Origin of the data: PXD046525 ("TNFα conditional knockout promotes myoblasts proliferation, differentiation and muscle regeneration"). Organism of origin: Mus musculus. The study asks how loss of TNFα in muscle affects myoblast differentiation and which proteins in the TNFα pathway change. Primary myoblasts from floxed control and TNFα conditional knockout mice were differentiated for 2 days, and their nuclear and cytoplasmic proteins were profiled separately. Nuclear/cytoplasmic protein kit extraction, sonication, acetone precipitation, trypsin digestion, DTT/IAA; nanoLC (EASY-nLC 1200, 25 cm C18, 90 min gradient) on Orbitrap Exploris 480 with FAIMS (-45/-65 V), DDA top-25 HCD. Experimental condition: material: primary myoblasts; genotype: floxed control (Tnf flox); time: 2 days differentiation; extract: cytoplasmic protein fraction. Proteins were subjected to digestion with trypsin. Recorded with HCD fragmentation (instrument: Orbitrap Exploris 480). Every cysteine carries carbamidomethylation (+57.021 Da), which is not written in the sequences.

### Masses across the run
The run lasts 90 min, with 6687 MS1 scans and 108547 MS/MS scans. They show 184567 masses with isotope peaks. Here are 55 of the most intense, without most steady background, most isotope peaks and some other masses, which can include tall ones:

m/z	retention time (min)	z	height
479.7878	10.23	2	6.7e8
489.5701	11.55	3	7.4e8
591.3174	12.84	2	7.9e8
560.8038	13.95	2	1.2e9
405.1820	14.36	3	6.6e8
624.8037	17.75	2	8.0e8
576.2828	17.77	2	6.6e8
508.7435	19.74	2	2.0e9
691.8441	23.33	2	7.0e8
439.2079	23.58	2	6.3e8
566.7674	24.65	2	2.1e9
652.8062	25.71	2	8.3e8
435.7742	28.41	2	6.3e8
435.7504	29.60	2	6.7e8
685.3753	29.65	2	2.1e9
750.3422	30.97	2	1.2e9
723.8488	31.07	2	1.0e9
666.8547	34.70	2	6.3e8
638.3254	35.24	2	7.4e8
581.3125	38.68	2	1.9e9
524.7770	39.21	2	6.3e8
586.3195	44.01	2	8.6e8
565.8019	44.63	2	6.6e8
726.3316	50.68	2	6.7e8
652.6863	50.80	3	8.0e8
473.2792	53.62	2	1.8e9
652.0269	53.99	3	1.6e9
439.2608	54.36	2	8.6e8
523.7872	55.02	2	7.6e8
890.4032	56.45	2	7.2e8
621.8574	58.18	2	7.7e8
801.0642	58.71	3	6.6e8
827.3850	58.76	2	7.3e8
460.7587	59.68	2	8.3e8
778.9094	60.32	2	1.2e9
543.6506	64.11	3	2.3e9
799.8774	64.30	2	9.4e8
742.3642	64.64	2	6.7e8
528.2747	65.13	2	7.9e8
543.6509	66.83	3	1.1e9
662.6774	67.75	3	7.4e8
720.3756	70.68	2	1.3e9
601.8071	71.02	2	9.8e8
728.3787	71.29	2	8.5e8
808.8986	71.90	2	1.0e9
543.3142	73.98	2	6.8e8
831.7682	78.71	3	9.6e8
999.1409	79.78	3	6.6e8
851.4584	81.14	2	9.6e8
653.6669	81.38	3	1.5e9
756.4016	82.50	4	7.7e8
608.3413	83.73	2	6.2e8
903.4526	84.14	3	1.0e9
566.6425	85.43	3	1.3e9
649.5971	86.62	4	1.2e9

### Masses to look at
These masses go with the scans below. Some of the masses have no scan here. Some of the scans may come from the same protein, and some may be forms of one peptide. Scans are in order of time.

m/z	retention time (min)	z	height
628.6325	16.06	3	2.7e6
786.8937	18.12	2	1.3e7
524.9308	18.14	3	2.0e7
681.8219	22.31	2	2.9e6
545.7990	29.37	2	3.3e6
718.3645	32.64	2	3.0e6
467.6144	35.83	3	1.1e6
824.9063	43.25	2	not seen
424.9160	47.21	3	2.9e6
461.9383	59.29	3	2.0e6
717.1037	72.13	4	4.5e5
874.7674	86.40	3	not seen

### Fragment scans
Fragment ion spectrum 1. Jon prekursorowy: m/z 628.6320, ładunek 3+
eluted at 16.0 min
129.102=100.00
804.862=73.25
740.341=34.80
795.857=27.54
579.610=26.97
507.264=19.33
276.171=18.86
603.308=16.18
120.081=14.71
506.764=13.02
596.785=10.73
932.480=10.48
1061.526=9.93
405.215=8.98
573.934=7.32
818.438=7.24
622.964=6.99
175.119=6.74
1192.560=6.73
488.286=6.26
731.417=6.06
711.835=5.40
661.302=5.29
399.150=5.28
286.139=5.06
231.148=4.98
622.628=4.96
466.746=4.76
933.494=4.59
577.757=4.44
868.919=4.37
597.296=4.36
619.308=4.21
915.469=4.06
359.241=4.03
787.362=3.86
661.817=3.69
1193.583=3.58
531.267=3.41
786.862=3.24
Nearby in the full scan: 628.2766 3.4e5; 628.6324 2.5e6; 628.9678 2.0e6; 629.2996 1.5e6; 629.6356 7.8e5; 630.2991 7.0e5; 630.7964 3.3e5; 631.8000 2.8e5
First choice: FKEGTEMENSKDELAR
Match confidence: firm
Other contenders: -
Source protein: Nucleotide exchange factor SIL1 (Sil1, Q9EPK6)
Assignments:
129.102=100.00 "n/a"
804.862=73.25 "y14(2+)"
740.341=34.80 "y13(2+)"
795.857=27.54 "y14-H2O(2+)"
579.610=26.97 "y15(3+)"
507.264=19.33 "n/a"
276.171=18.86 "b2"
603.308=16.18 "y5"
120.081=14.71 "imm(F)"
506.764=13.02 "n/a"
596.785=10.73 "y10(2+)"
932.480=10.48 "y8"
1061.526=9.93 "y9"
405.215=8.98 "b3"
573.934=7.32 "n/a"
818.438=7.24 "y7"
622.964=6.99 "parent-NH3(3+)"
175.119=6.74 "y1"
1192.560=6.73 "y10"
488.286=6.26 "y4"
731.417=6.06 "y6"
711.835=5.40 "y12(2+)"
661.302=5.29 "y11(2+)"
399.150=5.28 "n/a"
286.139=5.06 "n/a"
231.148=4.98 "n/a"
622.628=4.96 "parent-H2O(3+)"
466.746=4.76 "y8(2+)"
933.494=4.59 "n/a"
577.757=4.44 "n/a"
868.919=4.37 "y15(2+)"
597.296=4.36 "n/a"
619.308=4.21 "n/a"
915.469=4.06 "y8-NH3"
359.241=4.03 "y3"
787.362=3.86 "n/a"
661.817=3.69 "n/a"
1193.583=3.58 "n/a"
531.267=3.41 "y9(2+)"
786.862=3.24 "n/a"

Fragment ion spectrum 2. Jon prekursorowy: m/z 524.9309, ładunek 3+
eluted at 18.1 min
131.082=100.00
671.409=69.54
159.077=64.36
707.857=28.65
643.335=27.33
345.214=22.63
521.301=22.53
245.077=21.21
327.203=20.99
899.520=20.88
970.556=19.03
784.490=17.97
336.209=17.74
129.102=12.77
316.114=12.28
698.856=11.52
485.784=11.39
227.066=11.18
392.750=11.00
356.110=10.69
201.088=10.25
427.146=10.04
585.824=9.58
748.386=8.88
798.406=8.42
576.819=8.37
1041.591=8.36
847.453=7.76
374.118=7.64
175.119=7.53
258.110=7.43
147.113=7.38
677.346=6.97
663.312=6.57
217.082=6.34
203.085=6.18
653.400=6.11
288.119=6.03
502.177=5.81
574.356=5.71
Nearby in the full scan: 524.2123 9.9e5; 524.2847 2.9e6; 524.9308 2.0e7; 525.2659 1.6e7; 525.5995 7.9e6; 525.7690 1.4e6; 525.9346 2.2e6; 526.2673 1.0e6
First choice: SAEDEAADLPTKPTK
Match confidence: firm
Other contenders: -
Source protein: PEST proteolytic signal-containing nuclear protein (Pcnp, Q6P8I4)
Assignments:
131.082=100.00 "a2"
671.409=69.54 "y6"
159.077=64.36 "b2"
707.857=28.65 "y13(2+)"
643.335=27.33 "y12(2+)"
345.214=22.63 "y3"
521.301=22.53 "y10(2+)"
245.077=21.21 "int ED"
327.203=20.99 "y3-H2O"
899.520=20.88 "y8"
970.556=19.03 "y9"
784.490=17.97 "y7"
336.209=17.74 "y6(2+)"
129.102=12.77 "y1-H2O"
316.114=12.28 "int AED"
698.856=11.52 "y13-H2O(2+)"
485.784=11.39 "y9(2+)"
227.066=11.18 "int ED-H2O"
392.750=11.00 "y7(2+)"
356.110=10.69 "int EDE-H2O"
201.088=10.25 "int AE"
427.146=10.04 "n/a"
585.824=9.58 "y11(2+)"
748.386=8.88 "n/a"
798.406=8.42 "n/a"
576.819=8.37 "y11-H2O(2+)"
1041.591=8.36 "y10"
847.453=7.76 "n/a"
374.118=7.64 "int EDE"
175.119=7.53 "n/a"
258.110=7.43 "int AAD"
147.113=7.38 "y1"
677.346=6.97 "n/a"
663.312=6.57 "b13(2+)"
217.082=6.34 "int ED-CO"
203.085=6.18 "n/a"
653.400=6.11 "y6-H2O"
288.119=6.03 "b3"
502.177=5.81 "n/a"
574.356=5.71 "y5"

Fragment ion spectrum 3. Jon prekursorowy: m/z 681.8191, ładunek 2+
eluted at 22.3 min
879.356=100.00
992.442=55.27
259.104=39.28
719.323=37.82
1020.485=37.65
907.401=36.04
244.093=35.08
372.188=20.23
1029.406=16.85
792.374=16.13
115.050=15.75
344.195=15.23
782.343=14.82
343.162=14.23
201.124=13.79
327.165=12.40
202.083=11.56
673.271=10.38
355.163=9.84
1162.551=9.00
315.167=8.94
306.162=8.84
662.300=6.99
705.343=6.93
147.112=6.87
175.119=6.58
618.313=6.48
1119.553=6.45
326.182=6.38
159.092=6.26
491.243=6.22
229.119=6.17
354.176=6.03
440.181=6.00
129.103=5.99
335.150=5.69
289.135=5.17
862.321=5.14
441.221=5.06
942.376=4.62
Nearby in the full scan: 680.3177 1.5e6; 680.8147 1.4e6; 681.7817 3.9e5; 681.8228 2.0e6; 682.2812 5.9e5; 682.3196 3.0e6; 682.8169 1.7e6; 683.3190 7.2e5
First choice: GGEVLDSSQDDIK
Match confidence: good
Other contenders: -
Source protein: ATP-dependent clpX-like chaperone, mitochondrial (Clpx, Q9JHS4)
Assignments:
879.356=100.00 "n/a"
992.442=55.27 "n/a"
259.104=39.28 "n/a"
719.323=37.82 "n/a"
1020.485=37.65 "y9"
907.401=36.04 "y8"
244.093=35.08 "b3"
372.188=20.23 "n/a"
1029.406=16.85 "n/a"
792.374=16.13 "y7"
115.050=15.75 "b2"
344.195=15.23 "n/a"
782.343=14.82 "n/a"
343.162=14.23 "b4"
201.124=13.79 "n/a"
327.165=12.40 "n/a"
202.083=11.56 "n/a"
673.271=10.38 "n/a"
355.163=9.84 "n/a"
1162.551=9.00 "n/a"
315.167=8.94 "a4"
306.162=8.84 "n/a"
662.300=6.99 "n/a"
705.343=6.93 "y6"
147.112=6.87 "y1"
175.119=6.58 "n/a"
618.313=6.48 "y5"
1119.553=6.45 "y10"
326.182=6.38 "n/a"
159.092=6.26 "n/a"
491.243=6.22 "n/a"
229.119=6.17 "n/a"
354.176=6.03 "n/a"
440.181=6.00 "n/a"
129.103=5.99 "y1-H2O"
335.150=5.69 "n/a"
289.135=5.17 "n/a"
862.321=5.14 "n/a"
441.221=5.06 "n/a"
942.376=4.62 "n/a"
Another precursor seems to contribute: SNGLICGGNGVCR, 2+, precursor 682.32. Ions: 175.119 [y1]; 202.083 [b2]; 259.104 [b3]; 335.150 [y2]; 372.188 [b4]; 491.243 [y4]; 662.300 [y6]; 719.323 [y7]; 879.356 [y8]; 992.442 [y9]; 1162.551 [y11]

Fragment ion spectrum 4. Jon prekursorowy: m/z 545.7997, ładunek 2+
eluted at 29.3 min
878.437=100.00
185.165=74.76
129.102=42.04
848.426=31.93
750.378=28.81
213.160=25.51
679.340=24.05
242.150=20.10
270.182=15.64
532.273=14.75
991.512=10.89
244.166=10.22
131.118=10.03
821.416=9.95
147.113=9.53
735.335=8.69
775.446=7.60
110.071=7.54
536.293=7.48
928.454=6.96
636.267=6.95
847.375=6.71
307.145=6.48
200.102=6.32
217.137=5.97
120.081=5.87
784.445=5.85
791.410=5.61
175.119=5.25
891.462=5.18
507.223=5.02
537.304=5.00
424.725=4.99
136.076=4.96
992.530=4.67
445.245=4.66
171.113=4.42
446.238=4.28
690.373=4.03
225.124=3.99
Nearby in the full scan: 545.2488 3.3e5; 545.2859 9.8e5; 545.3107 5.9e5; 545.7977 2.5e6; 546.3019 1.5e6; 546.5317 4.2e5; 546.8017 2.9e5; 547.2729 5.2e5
First choice: VLGAAFSSNPK
Match confidence: firm
Other contenders: -
Source protein: Nucleotide exchange factor SIL1 (Sil1, Q9EPK6)
Assignments:
878.437=100.00 "y9"
185.165=74.76 "a2"
129.102=42.04 "y1-H2O"
848.426=31.93 "n/a"
750.378=28.81 "y7"
213.160=25.51 "b2"
679.340=24.05 "y6"
242.150=20.10 "int LGA"
270.182=15.64 "b3"
532.273=14.75 "y5"
991.512=10.89 "n/a"
244.166=10.22 "y2"
131.118=10.03 "n/a"
821.416=9.95 "y8"
147.113=9.53 "y1"
735.335=8.69 "n/a"
775.446=7.60 "n/a"
110.071=7.54 "n/a"
536.293=7.48 "n/a"
928.454=6.96 "n/a"
636.267=6.95 "n/a"
847.375=6.71 "n/a"
307.145=6.48 "n/a"
200.102=6.32 "int GAA"
217.137=5.97 "n/a"
120.081=5.87 "imm(F)"
784.445=5.85 "n/a"
791.410=5.61 "n/a"
175.119=5.25 "n/a"
891.462=5.18 "n/a"
507.223=5.02 "n/a"
537.304=5.00 "n/a"
424.725=4.99 "n/a"
136.076=4.96 "n/a"
992.530=4.67 "n/a"
445.245=4.66 "y4"
171.113=4.42 "int LG"
446.238=4.28 "n/a"
690.373=4.03 "n/a"
225.124=3.99 "n/a"

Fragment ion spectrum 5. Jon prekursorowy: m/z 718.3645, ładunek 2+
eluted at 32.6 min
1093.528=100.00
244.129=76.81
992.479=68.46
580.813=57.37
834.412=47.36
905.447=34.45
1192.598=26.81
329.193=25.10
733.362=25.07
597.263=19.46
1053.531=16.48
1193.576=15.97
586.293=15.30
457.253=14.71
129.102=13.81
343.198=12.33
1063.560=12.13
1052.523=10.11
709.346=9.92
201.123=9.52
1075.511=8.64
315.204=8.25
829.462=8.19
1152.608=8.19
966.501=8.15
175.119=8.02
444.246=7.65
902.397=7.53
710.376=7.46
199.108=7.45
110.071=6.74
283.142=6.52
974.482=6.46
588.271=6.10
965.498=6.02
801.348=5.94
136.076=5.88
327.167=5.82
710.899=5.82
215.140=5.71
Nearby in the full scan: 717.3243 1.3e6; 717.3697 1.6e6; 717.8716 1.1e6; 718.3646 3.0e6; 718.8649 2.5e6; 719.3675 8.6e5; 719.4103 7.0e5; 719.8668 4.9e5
First choice: SGVVTSATFEQPGR
Match confidence: firm
Other contenders: -
Source protein: CDP-diacylglycerol--glycerol-3-phosphate 3-phosphatidyltransferase, mitochondrial (Pgs1, Q8BHF7)
Assignments:
1093.528=100.00 "y10"
244.129=76.81 "b3"
992.479=68.46 "y9"
580.813=57.37 "n/a"
834.412=47.36 "y7"
905.447=34.45 "y8"
1192.598=26.81 "y11"
329.193=25.10 "y3"
733.362=25.07 "y6"
597.263=19.46 "n/a"
1053.531=16.48 "n/a"
1193.576=15.97 "n/a"
586.293=15.30 "y5"
457.253=14.71 "y4"
129.102=13.81 "n/a"
343.198=12.33 "b4"
1063.560=12.13 "n/a"
1052.523=10.11 "n/a"
709.346=9.92 "n/a"
201.123=9.52 "int VT"
1075.511=8.64 "y10-H2O"
315.204=8.25 "a4"
829.462=8.19 "n/a"
1152.608=8.19 "n/a"
966.501=8.15 "n/a"
175.119=8.02 "y1"
444.246=7.65 "b5"
902.397=7.53 "n/a"
710.376=7.46 "n/a"
199.108=7.45 "n/a"
110.071=6.74 "n/a"
283.142=6.52 "int QPG"
974.482=6.46 "n/a"
588.271=6.10 "n/a"
965.498=6.02 "n/a"
801.348=5.94 "n/a"
136.076=5.88 "n/a"
327.167=5.82 "n/a"
710.899=5.82 "n/a"
215.140=5.71 "n/a"

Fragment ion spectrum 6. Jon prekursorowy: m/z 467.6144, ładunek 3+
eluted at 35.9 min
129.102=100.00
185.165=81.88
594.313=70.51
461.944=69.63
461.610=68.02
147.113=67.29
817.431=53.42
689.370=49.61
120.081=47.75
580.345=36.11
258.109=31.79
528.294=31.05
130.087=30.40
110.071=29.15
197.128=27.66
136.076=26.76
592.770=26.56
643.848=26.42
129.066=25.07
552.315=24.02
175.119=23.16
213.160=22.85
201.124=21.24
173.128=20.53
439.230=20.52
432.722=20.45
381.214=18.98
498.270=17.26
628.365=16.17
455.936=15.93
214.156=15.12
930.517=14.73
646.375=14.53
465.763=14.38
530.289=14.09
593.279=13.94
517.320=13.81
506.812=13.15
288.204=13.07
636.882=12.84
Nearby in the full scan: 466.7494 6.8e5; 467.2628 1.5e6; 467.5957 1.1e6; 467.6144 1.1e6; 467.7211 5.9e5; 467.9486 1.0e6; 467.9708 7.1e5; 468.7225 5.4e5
First choice: QLFRPIEELKK
Match confidence: firm
Other contenders: -
Source protein: Nucleotide exchange factor SIL1 (Sil1, Q9EPK6)
Assignments:
129.102=100.00 "y1-H2O"
185.165=81.88 "n/a"
594.313=70.51 "n/a"
461.944=69.63 "parent-NH3(3+)"
461.610=68.02 "parent-H2O(3+)"
147.113=67.29 "y1"
817.431=53.42 "n/a"
689.370=49.61 "n/a"
120.081=47.75 "imm(F)"
580.345=36.11 "y9(2+)"
258.109=31.79 "n/a"
528.294=31.05 "b4-NH3"
130.087=30.40 "y1-NH3"
110.071=29.15 "n/a"
197.128=27.66 "n/a"
136.076=26.76 "n/a"
592.770=26.56 "n/a"
643.848=26.42 "n/a"
129.066=25.07 "n/a"
552.315=24.02 "n/a"
175.119=23.16 "n/a"
213.160=22.85 "n/a"
201.124=21.24 "n/a"
173.128=20.53 "n/a"
439.230=20.52 "n/a"
432.722=20.45 "n/a"
381.214=18.98 "n/a"
498.270=17.26 "b8-H2O(2+)"
628.365=16.17 "y5-H2O"
455.936=15.93 "n/a"
214.156=15.12 "a2"
930.517=14.73 "n/a"
646.375=14.53 "y5"
465.763=14.38 "n/a"
530.289=14.09 "n/a"
593.279=13.94 "n/a"
517.320=13.81 "n/a"
506.812=13.15 "y8(2+)"
288.204=13.07 "n/a"
636.882=12.84 "y10(2+)"
Another precursor seems to contribute: IVGAEIQHITYR, 3+, precursor 467.26. Ions: 175.119 [y1]; 213.160 [b2]; 439.230 [y3]; 552.315 [y4]; 689.370 [y5]; 817.431 [y6]; 930.517 [y7]

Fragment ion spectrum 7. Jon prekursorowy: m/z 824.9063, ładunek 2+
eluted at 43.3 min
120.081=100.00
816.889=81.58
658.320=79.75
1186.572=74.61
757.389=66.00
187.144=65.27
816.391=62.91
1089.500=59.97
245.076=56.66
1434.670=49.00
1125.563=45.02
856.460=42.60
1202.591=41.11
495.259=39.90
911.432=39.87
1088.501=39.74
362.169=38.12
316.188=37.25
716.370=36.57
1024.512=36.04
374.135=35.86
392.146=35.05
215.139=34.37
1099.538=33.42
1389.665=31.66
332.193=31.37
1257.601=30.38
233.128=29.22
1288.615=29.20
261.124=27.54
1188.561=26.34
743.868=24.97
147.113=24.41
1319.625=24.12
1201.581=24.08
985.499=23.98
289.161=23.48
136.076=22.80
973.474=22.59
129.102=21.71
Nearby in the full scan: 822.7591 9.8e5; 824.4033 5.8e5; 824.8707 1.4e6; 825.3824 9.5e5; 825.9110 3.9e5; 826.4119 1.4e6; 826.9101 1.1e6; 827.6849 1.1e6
First choice: no reliable match
Part of the spectrum fits: TITMLDEQGEQLNR, 2+, precursor 824.41. Ions: 215.139 [b2]; 289.161 [y2]; 316.188 [b3]; 716.370 [y6]; 973.474 [y8]; 1088.501 [y9]; 1201.581 [y10]

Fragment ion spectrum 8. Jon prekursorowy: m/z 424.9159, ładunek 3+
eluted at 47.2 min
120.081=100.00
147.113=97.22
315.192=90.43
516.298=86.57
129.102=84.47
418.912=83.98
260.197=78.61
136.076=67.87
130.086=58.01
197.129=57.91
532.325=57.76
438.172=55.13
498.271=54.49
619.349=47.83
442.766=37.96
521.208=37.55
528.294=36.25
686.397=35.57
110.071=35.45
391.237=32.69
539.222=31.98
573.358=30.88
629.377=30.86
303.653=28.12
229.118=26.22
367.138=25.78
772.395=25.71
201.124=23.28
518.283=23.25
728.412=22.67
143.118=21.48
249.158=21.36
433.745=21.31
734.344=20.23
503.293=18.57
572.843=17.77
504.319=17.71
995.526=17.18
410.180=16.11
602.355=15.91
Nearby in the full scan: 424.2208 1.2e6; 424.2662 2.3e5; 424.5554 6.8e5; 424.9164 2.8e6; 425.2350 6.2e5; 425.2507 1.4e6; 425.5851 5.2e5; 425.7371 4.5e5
Compared with scan 6, the neutral mass is about 128.10 Da lighter. The peaks in common include that scan's y1. Moved by the same mass, divided by the ion's charge: that scan's y5 to 518.283 (y4 here), y8(2+) to 442.766 (y7(2+) here), y9(2+) to 516.298 (y8(2+) here), y10(2+) to 572.843 (y9(2+) here).
First choice: QLFRPIEELK
Match confidence: firm
Other contenders: -
Source protein: Nucleotide exchange factor SIL1 (Sil1, Q9EPK6)
Assignments:
120.081=100.00 "imm(F)"
147.113=97.22 "y1"
315.192=90.43 "n/a"
516.298=86.57 "y8(2+)"
129.102=84.47 "y1-H2O"
418.912=83.98 "parent-H2O(3+)"
260.197=78.61 "y2"
136.076=67.87 "n/a"
130.086=58.01 "y1-NH3"
197.129=57.91 "n/a"
532.325=57.76 "n/a"
438.172=55.13 "n/a"
498.271=54.49 "b8-H2O(2+)"
619.349=47.83 "n/a"
442.766=37.96 "y7(2+)"
521.208=37.55 "n/a"
528.294=36.25 "b4-NH3"
686.397=35.57 "n/a"
110.071=35.45 "n/a"
391.237=32.69 "n/a"
539.222=31.98 "n/a"
573.358=30.88 "n/a"
629.377=30.86 "n/a"
303.653=28.12 "n/a"
229.118=26.22 "n/a"
367.138=25.78 "n/a"
772.395=25.71 "n/a"
201.124=23.28 "n/a"
518.283=23.25 "y4"
728.412=22.67 "y6"
143.118=21.48 "n/a"
249.158=21.36 "n/a"
433.745=21.31 "b7-H2O(2+)"
734.344=20.23 "n/a"
503.293=18.57 "n/a"
572.843=17.77 "y9(2+)"
504.319=17.71 "n/a"
995.526=17.18 "b8-H2O"
410.180=16.11 "n/a"
602.355=15.91 "n/a"

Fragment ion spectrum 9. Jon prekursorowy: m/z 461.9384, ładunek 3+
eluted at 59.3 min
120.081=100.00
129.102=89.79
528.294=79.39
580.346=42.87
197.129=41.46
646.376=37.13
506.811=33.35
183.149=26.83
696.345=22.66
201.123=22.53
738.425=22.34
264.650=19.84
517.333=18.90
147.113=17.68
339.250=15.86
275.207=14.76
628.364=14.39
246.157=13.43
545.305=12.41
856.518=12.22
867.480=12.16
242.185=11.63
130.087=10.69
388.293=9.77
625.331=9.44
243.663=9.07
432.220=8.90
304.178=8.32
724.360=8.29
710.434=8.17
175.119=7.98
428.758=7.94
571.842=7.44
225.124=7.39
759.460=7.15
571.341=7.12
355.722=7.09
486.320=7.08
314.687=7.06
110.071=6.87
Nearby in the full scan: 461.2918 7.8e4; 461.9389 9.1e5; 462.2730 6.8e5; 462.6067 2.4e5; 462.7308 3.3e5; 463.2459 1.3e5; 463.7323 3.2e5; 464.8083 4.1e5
Relative to scan 6, this peptide measures about 17.03 Da lighter. The peaks in common include that scan's y1, y5, y8(2+) and y9(2+).
First choice: (-17.03)-QLFRPIEELKK
Match confidence: firm
Other contenders: -
Source protein: Nucleotide exchange factor SIL1 (Sil1, Q9EPK6)
Assignments:
120.081=100.00 "imm(F)"
129.102=89.79 "y1-H2O"
528.294=79.39 "b4"
580.346=42.87 "y9(2+)"
197.129=41.46 "a2"
646.376=37.13 "y5"
506.811=33.35 "y8(2+)"
183.149=26.83 "n/a"
696.345=22.66 "n/a"
201.123=22.53 "n/a"
738.425=22.34 "b6"
264.650=19.84 "b4(2+)"
517.333=18.90 "y4"
147.113=17.68 "y1"
339.250=15.86 "n/a"
275.207=14.76 "y2"
628.364=14.39 "y5-H2O"
246.157=13.43 "n/a"
545.305=12.41 "n/a"
856.518=12.22 "y7"
867.480=12.16 "b7"
242.185=11.63 "int LK"
130.087=10.69 "y1-NH3"
388.293=9.77 "y3"
625.331=9.44 "n/a"
243.663=9.07 "n/a"
432.220=8.90 "n/a"
304.178=8.32 "int FR"
724.360=8.29 "n/a"
710.434=8.17 "a6"
175.119=7.98 "n/a"
428.758=7.94 "y7(2+)"
571.842=7.44 "y9-H2O(2+)+i"
225.124=7.39 "b2"
759.460=7.15 "y6"
571.341=7.12 "y9-H2O(2+)"
355.722=7.09 "n/a"
486.320=7.08 "n/a"
314.687=7.06 "y5-H2O(2+)"
110.071=6.87 "n/a"

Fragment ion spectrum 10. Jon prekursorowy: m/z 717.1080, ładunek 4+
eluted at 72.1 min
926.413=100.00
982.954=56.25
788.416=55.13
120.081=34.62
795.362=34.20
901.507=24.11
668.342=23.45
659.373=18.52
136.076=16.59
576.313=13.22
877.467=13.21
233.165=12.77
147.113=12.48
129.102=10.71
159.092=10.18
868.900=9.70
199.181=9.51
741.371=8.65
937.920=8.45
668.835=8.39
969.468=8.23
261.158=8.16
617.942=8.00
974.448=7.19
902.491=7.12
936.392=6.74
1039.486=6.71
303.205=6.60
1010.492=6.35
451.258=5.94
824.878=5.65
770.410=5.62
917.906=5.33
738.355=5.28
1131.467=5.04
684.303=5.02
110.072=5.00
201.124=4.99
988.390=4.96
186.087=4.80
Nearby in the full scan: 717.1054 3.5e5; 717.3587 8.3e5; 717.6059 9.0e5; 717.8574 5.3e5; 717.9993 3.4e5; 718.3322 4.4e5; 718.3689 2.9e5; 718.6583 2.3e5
First choice: KRPSFDDRLEDDDFDLIEENLGVK
Match confidence: good
Other contenders: -
Source protein: Transcription elongation factor SPT6 (Supt6h, Q62383)
Assignments:
926.413=100.00 "b15(2+)"
982.954=56.25 "b16(2+)"
788.416=55.13 "y7"
120.081=34.62 "imm(F)"
795.362=34.20 "b13(2+)"
901.507=24.11 "y8"
668.342=23.45 "n/a"
659.373=18.52 "y6"
136.076=16.59 "n/a"
576.313=13.22 "n/a"
877.467=13.21 "n/a"
233.165=12.77 "n/a"
147.113=12.48 "y1"
129.102=10.71 "y1-H2O"
159.092=10.18 "n/a"
868.900=9.70 "b14(2+)"
199.181=9.51 "n/a"
741.371=8.65 "n/a"
937.920=8.45 "n/a"
668.835=8.39 "n/a"
969.468=8.23 "n/a"
261.158=8.16 "n/a"
617.942=8.00 "b15(3+)"
974.448=7.19 "b16-NH3(2+)"
902.491=7.12 "n/a"
936.392=6.74 "n/a"
1039.486=6.71 "b17(2+)"
303.205=6.60 "y3"
1010.492=6.35 "y17(2+)"
451.258=5.94 "y8(2+)"
824.878=5.65 "n/a"
770.410=5.62 "y7-H2O"
917.906=5.33 "b15-NH3(2+)"
738.355=5.28 "n/a"
1131.467=5.04 "n/a"
684.303=5.02 "n/a"
110.072=5.00 "n/a"
201.124=4.99 "n/a"
988.390=4.96 "n/a"
186.087=4.80 "n/a"

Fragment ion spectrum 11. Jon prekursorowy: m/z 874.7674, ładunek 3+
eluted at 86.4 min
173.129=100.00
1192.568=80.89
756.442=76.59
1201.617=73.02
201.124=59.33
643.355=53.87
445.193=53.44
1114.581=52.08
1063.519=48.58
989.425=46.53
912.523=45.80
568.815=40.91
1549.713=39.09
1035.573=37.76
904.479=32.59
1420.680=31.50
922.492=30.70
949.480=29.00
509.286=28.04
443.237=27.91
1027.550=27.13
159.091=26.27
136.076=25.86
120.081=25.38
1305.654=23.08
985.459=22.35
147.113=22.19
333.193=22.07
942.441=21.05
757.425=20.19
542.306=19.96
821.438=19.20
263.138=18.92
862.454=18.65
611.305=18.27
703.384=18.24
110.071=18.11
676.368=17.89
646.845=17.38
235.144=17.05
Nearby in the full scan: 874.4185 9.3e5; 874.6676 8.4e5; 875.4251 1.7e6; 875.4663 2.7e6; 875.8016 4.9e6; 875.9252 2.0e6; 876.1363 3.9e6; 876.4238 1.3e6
First choice: VYLFDNNVILSGANLSDSYFTNR
Match confidence: tentative
Other contenders: -
Source protein: CDP-diacylglycerol--glycerol-3-phosphate 3-phosphatidyltransferase, mitochondrial (Pgs1, Q8BHF7), if the peptide is right
Assignments:
173.129=100.00 "n/a"
1192.568=80.89 "n/a"
756.442=76.59 "n/a"
1201.617=73.02 "n/a"
201.124=59.33 "n/a"
643.355=53.87 "n/a"
445.193=53.44 "n/a"
1114.581=52.08 "n/a"
1063.519=48.58 "n/a"
989.425=46.53 "y8"
912.523=45.80 "n/a"
568.815=40.91 "n/a"
1549.713=39.09 "n/a"
1035.573=37.76 "n/a"
904.479=32.59 "n/a"
1420.680=31.50 "n/a"
922.492=30.70 "n/a"
949.480=29.00 "n/a"
509.286=28.04 "n/a"
443.237=27.91 "n/a"
1027.550=27.13 "n/a"
159.091=26.27 "n/a"
136.076=25.86 "imm(Y)"
120.081=25.38 "imm(F)"
1305.654=23.08 "n/a"
985.459=22.35 "n/a"
147.113=22.19 "n/a"
333.193=22.07 "n/a"
942.441=21.05 "n/a"
757.425=20.19 "n/a"
542.306=19.96 "n/a"
821.438=19.20 "n/a"
263.138=18.92 "b2"
862.454=18.65 "n/a"
611.305=18.27 "n/a"
703.384=18.24 "n/a"
110.071=18.11 "n/a"
676.368=17.89 "n/a"
646.845=17.38 "n/a"
235.144=17.05 "a2"
Another precursor seems to contribute: IPADVDPLTITSSLSSDGVLTVNGPR, 3+, precursor 875.47. Ions: 443.237 [y4]; 542.306 [y5]; 611.305 [b6]; 643.355 [y6]; 756.442 [y7]; 821.438 [b8]; 912.523 [y9]; 922.492 [b9]; 1027.550 [y10]; 1035.573 [b10]; 1114.581 [y11]; 1201.617 [y12]

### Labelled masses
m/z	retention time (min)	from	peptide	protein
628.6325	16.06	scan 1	FKEGTEMENSKDELAR	Sil1
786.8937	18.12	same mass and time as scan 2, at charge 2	SAEDEAADLPTKPTK	Pcnp
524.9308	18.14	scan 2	SAEDEAADLPTKPTK	Pcnp
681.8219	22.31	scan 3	GGEVLDSSQDDIK	Clpx
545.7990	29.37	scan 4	VLGAAFSSNPK	Sil1
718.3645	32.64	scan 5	SGVVTSATFEQPGR	Pgs1
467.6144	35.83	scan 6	QLFRPIEELKK	Sil1
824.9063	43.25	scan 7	unknown	-
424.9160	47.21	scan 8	QLFRPIEELK	Sil1
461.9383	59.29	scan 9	(-17.03)-QLFRPIEELKK	Sil1
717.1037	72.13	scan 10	KRPSFDDRLEDDDFDLIEENLGVK	Supt6h
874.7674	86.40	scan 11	VYLFDNNVILSGANLSDSYFTNR (uncertain)	Pgs1, if the peptide is right

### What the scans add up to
- Scans 1, 4, 6, 8 and 9: 4 peptides of Nucleotide exchange factor SIL1 (Sil1, Q9EPK6). These scans cover residues 142-157, 163-173 and 253-263 of its 465 residues.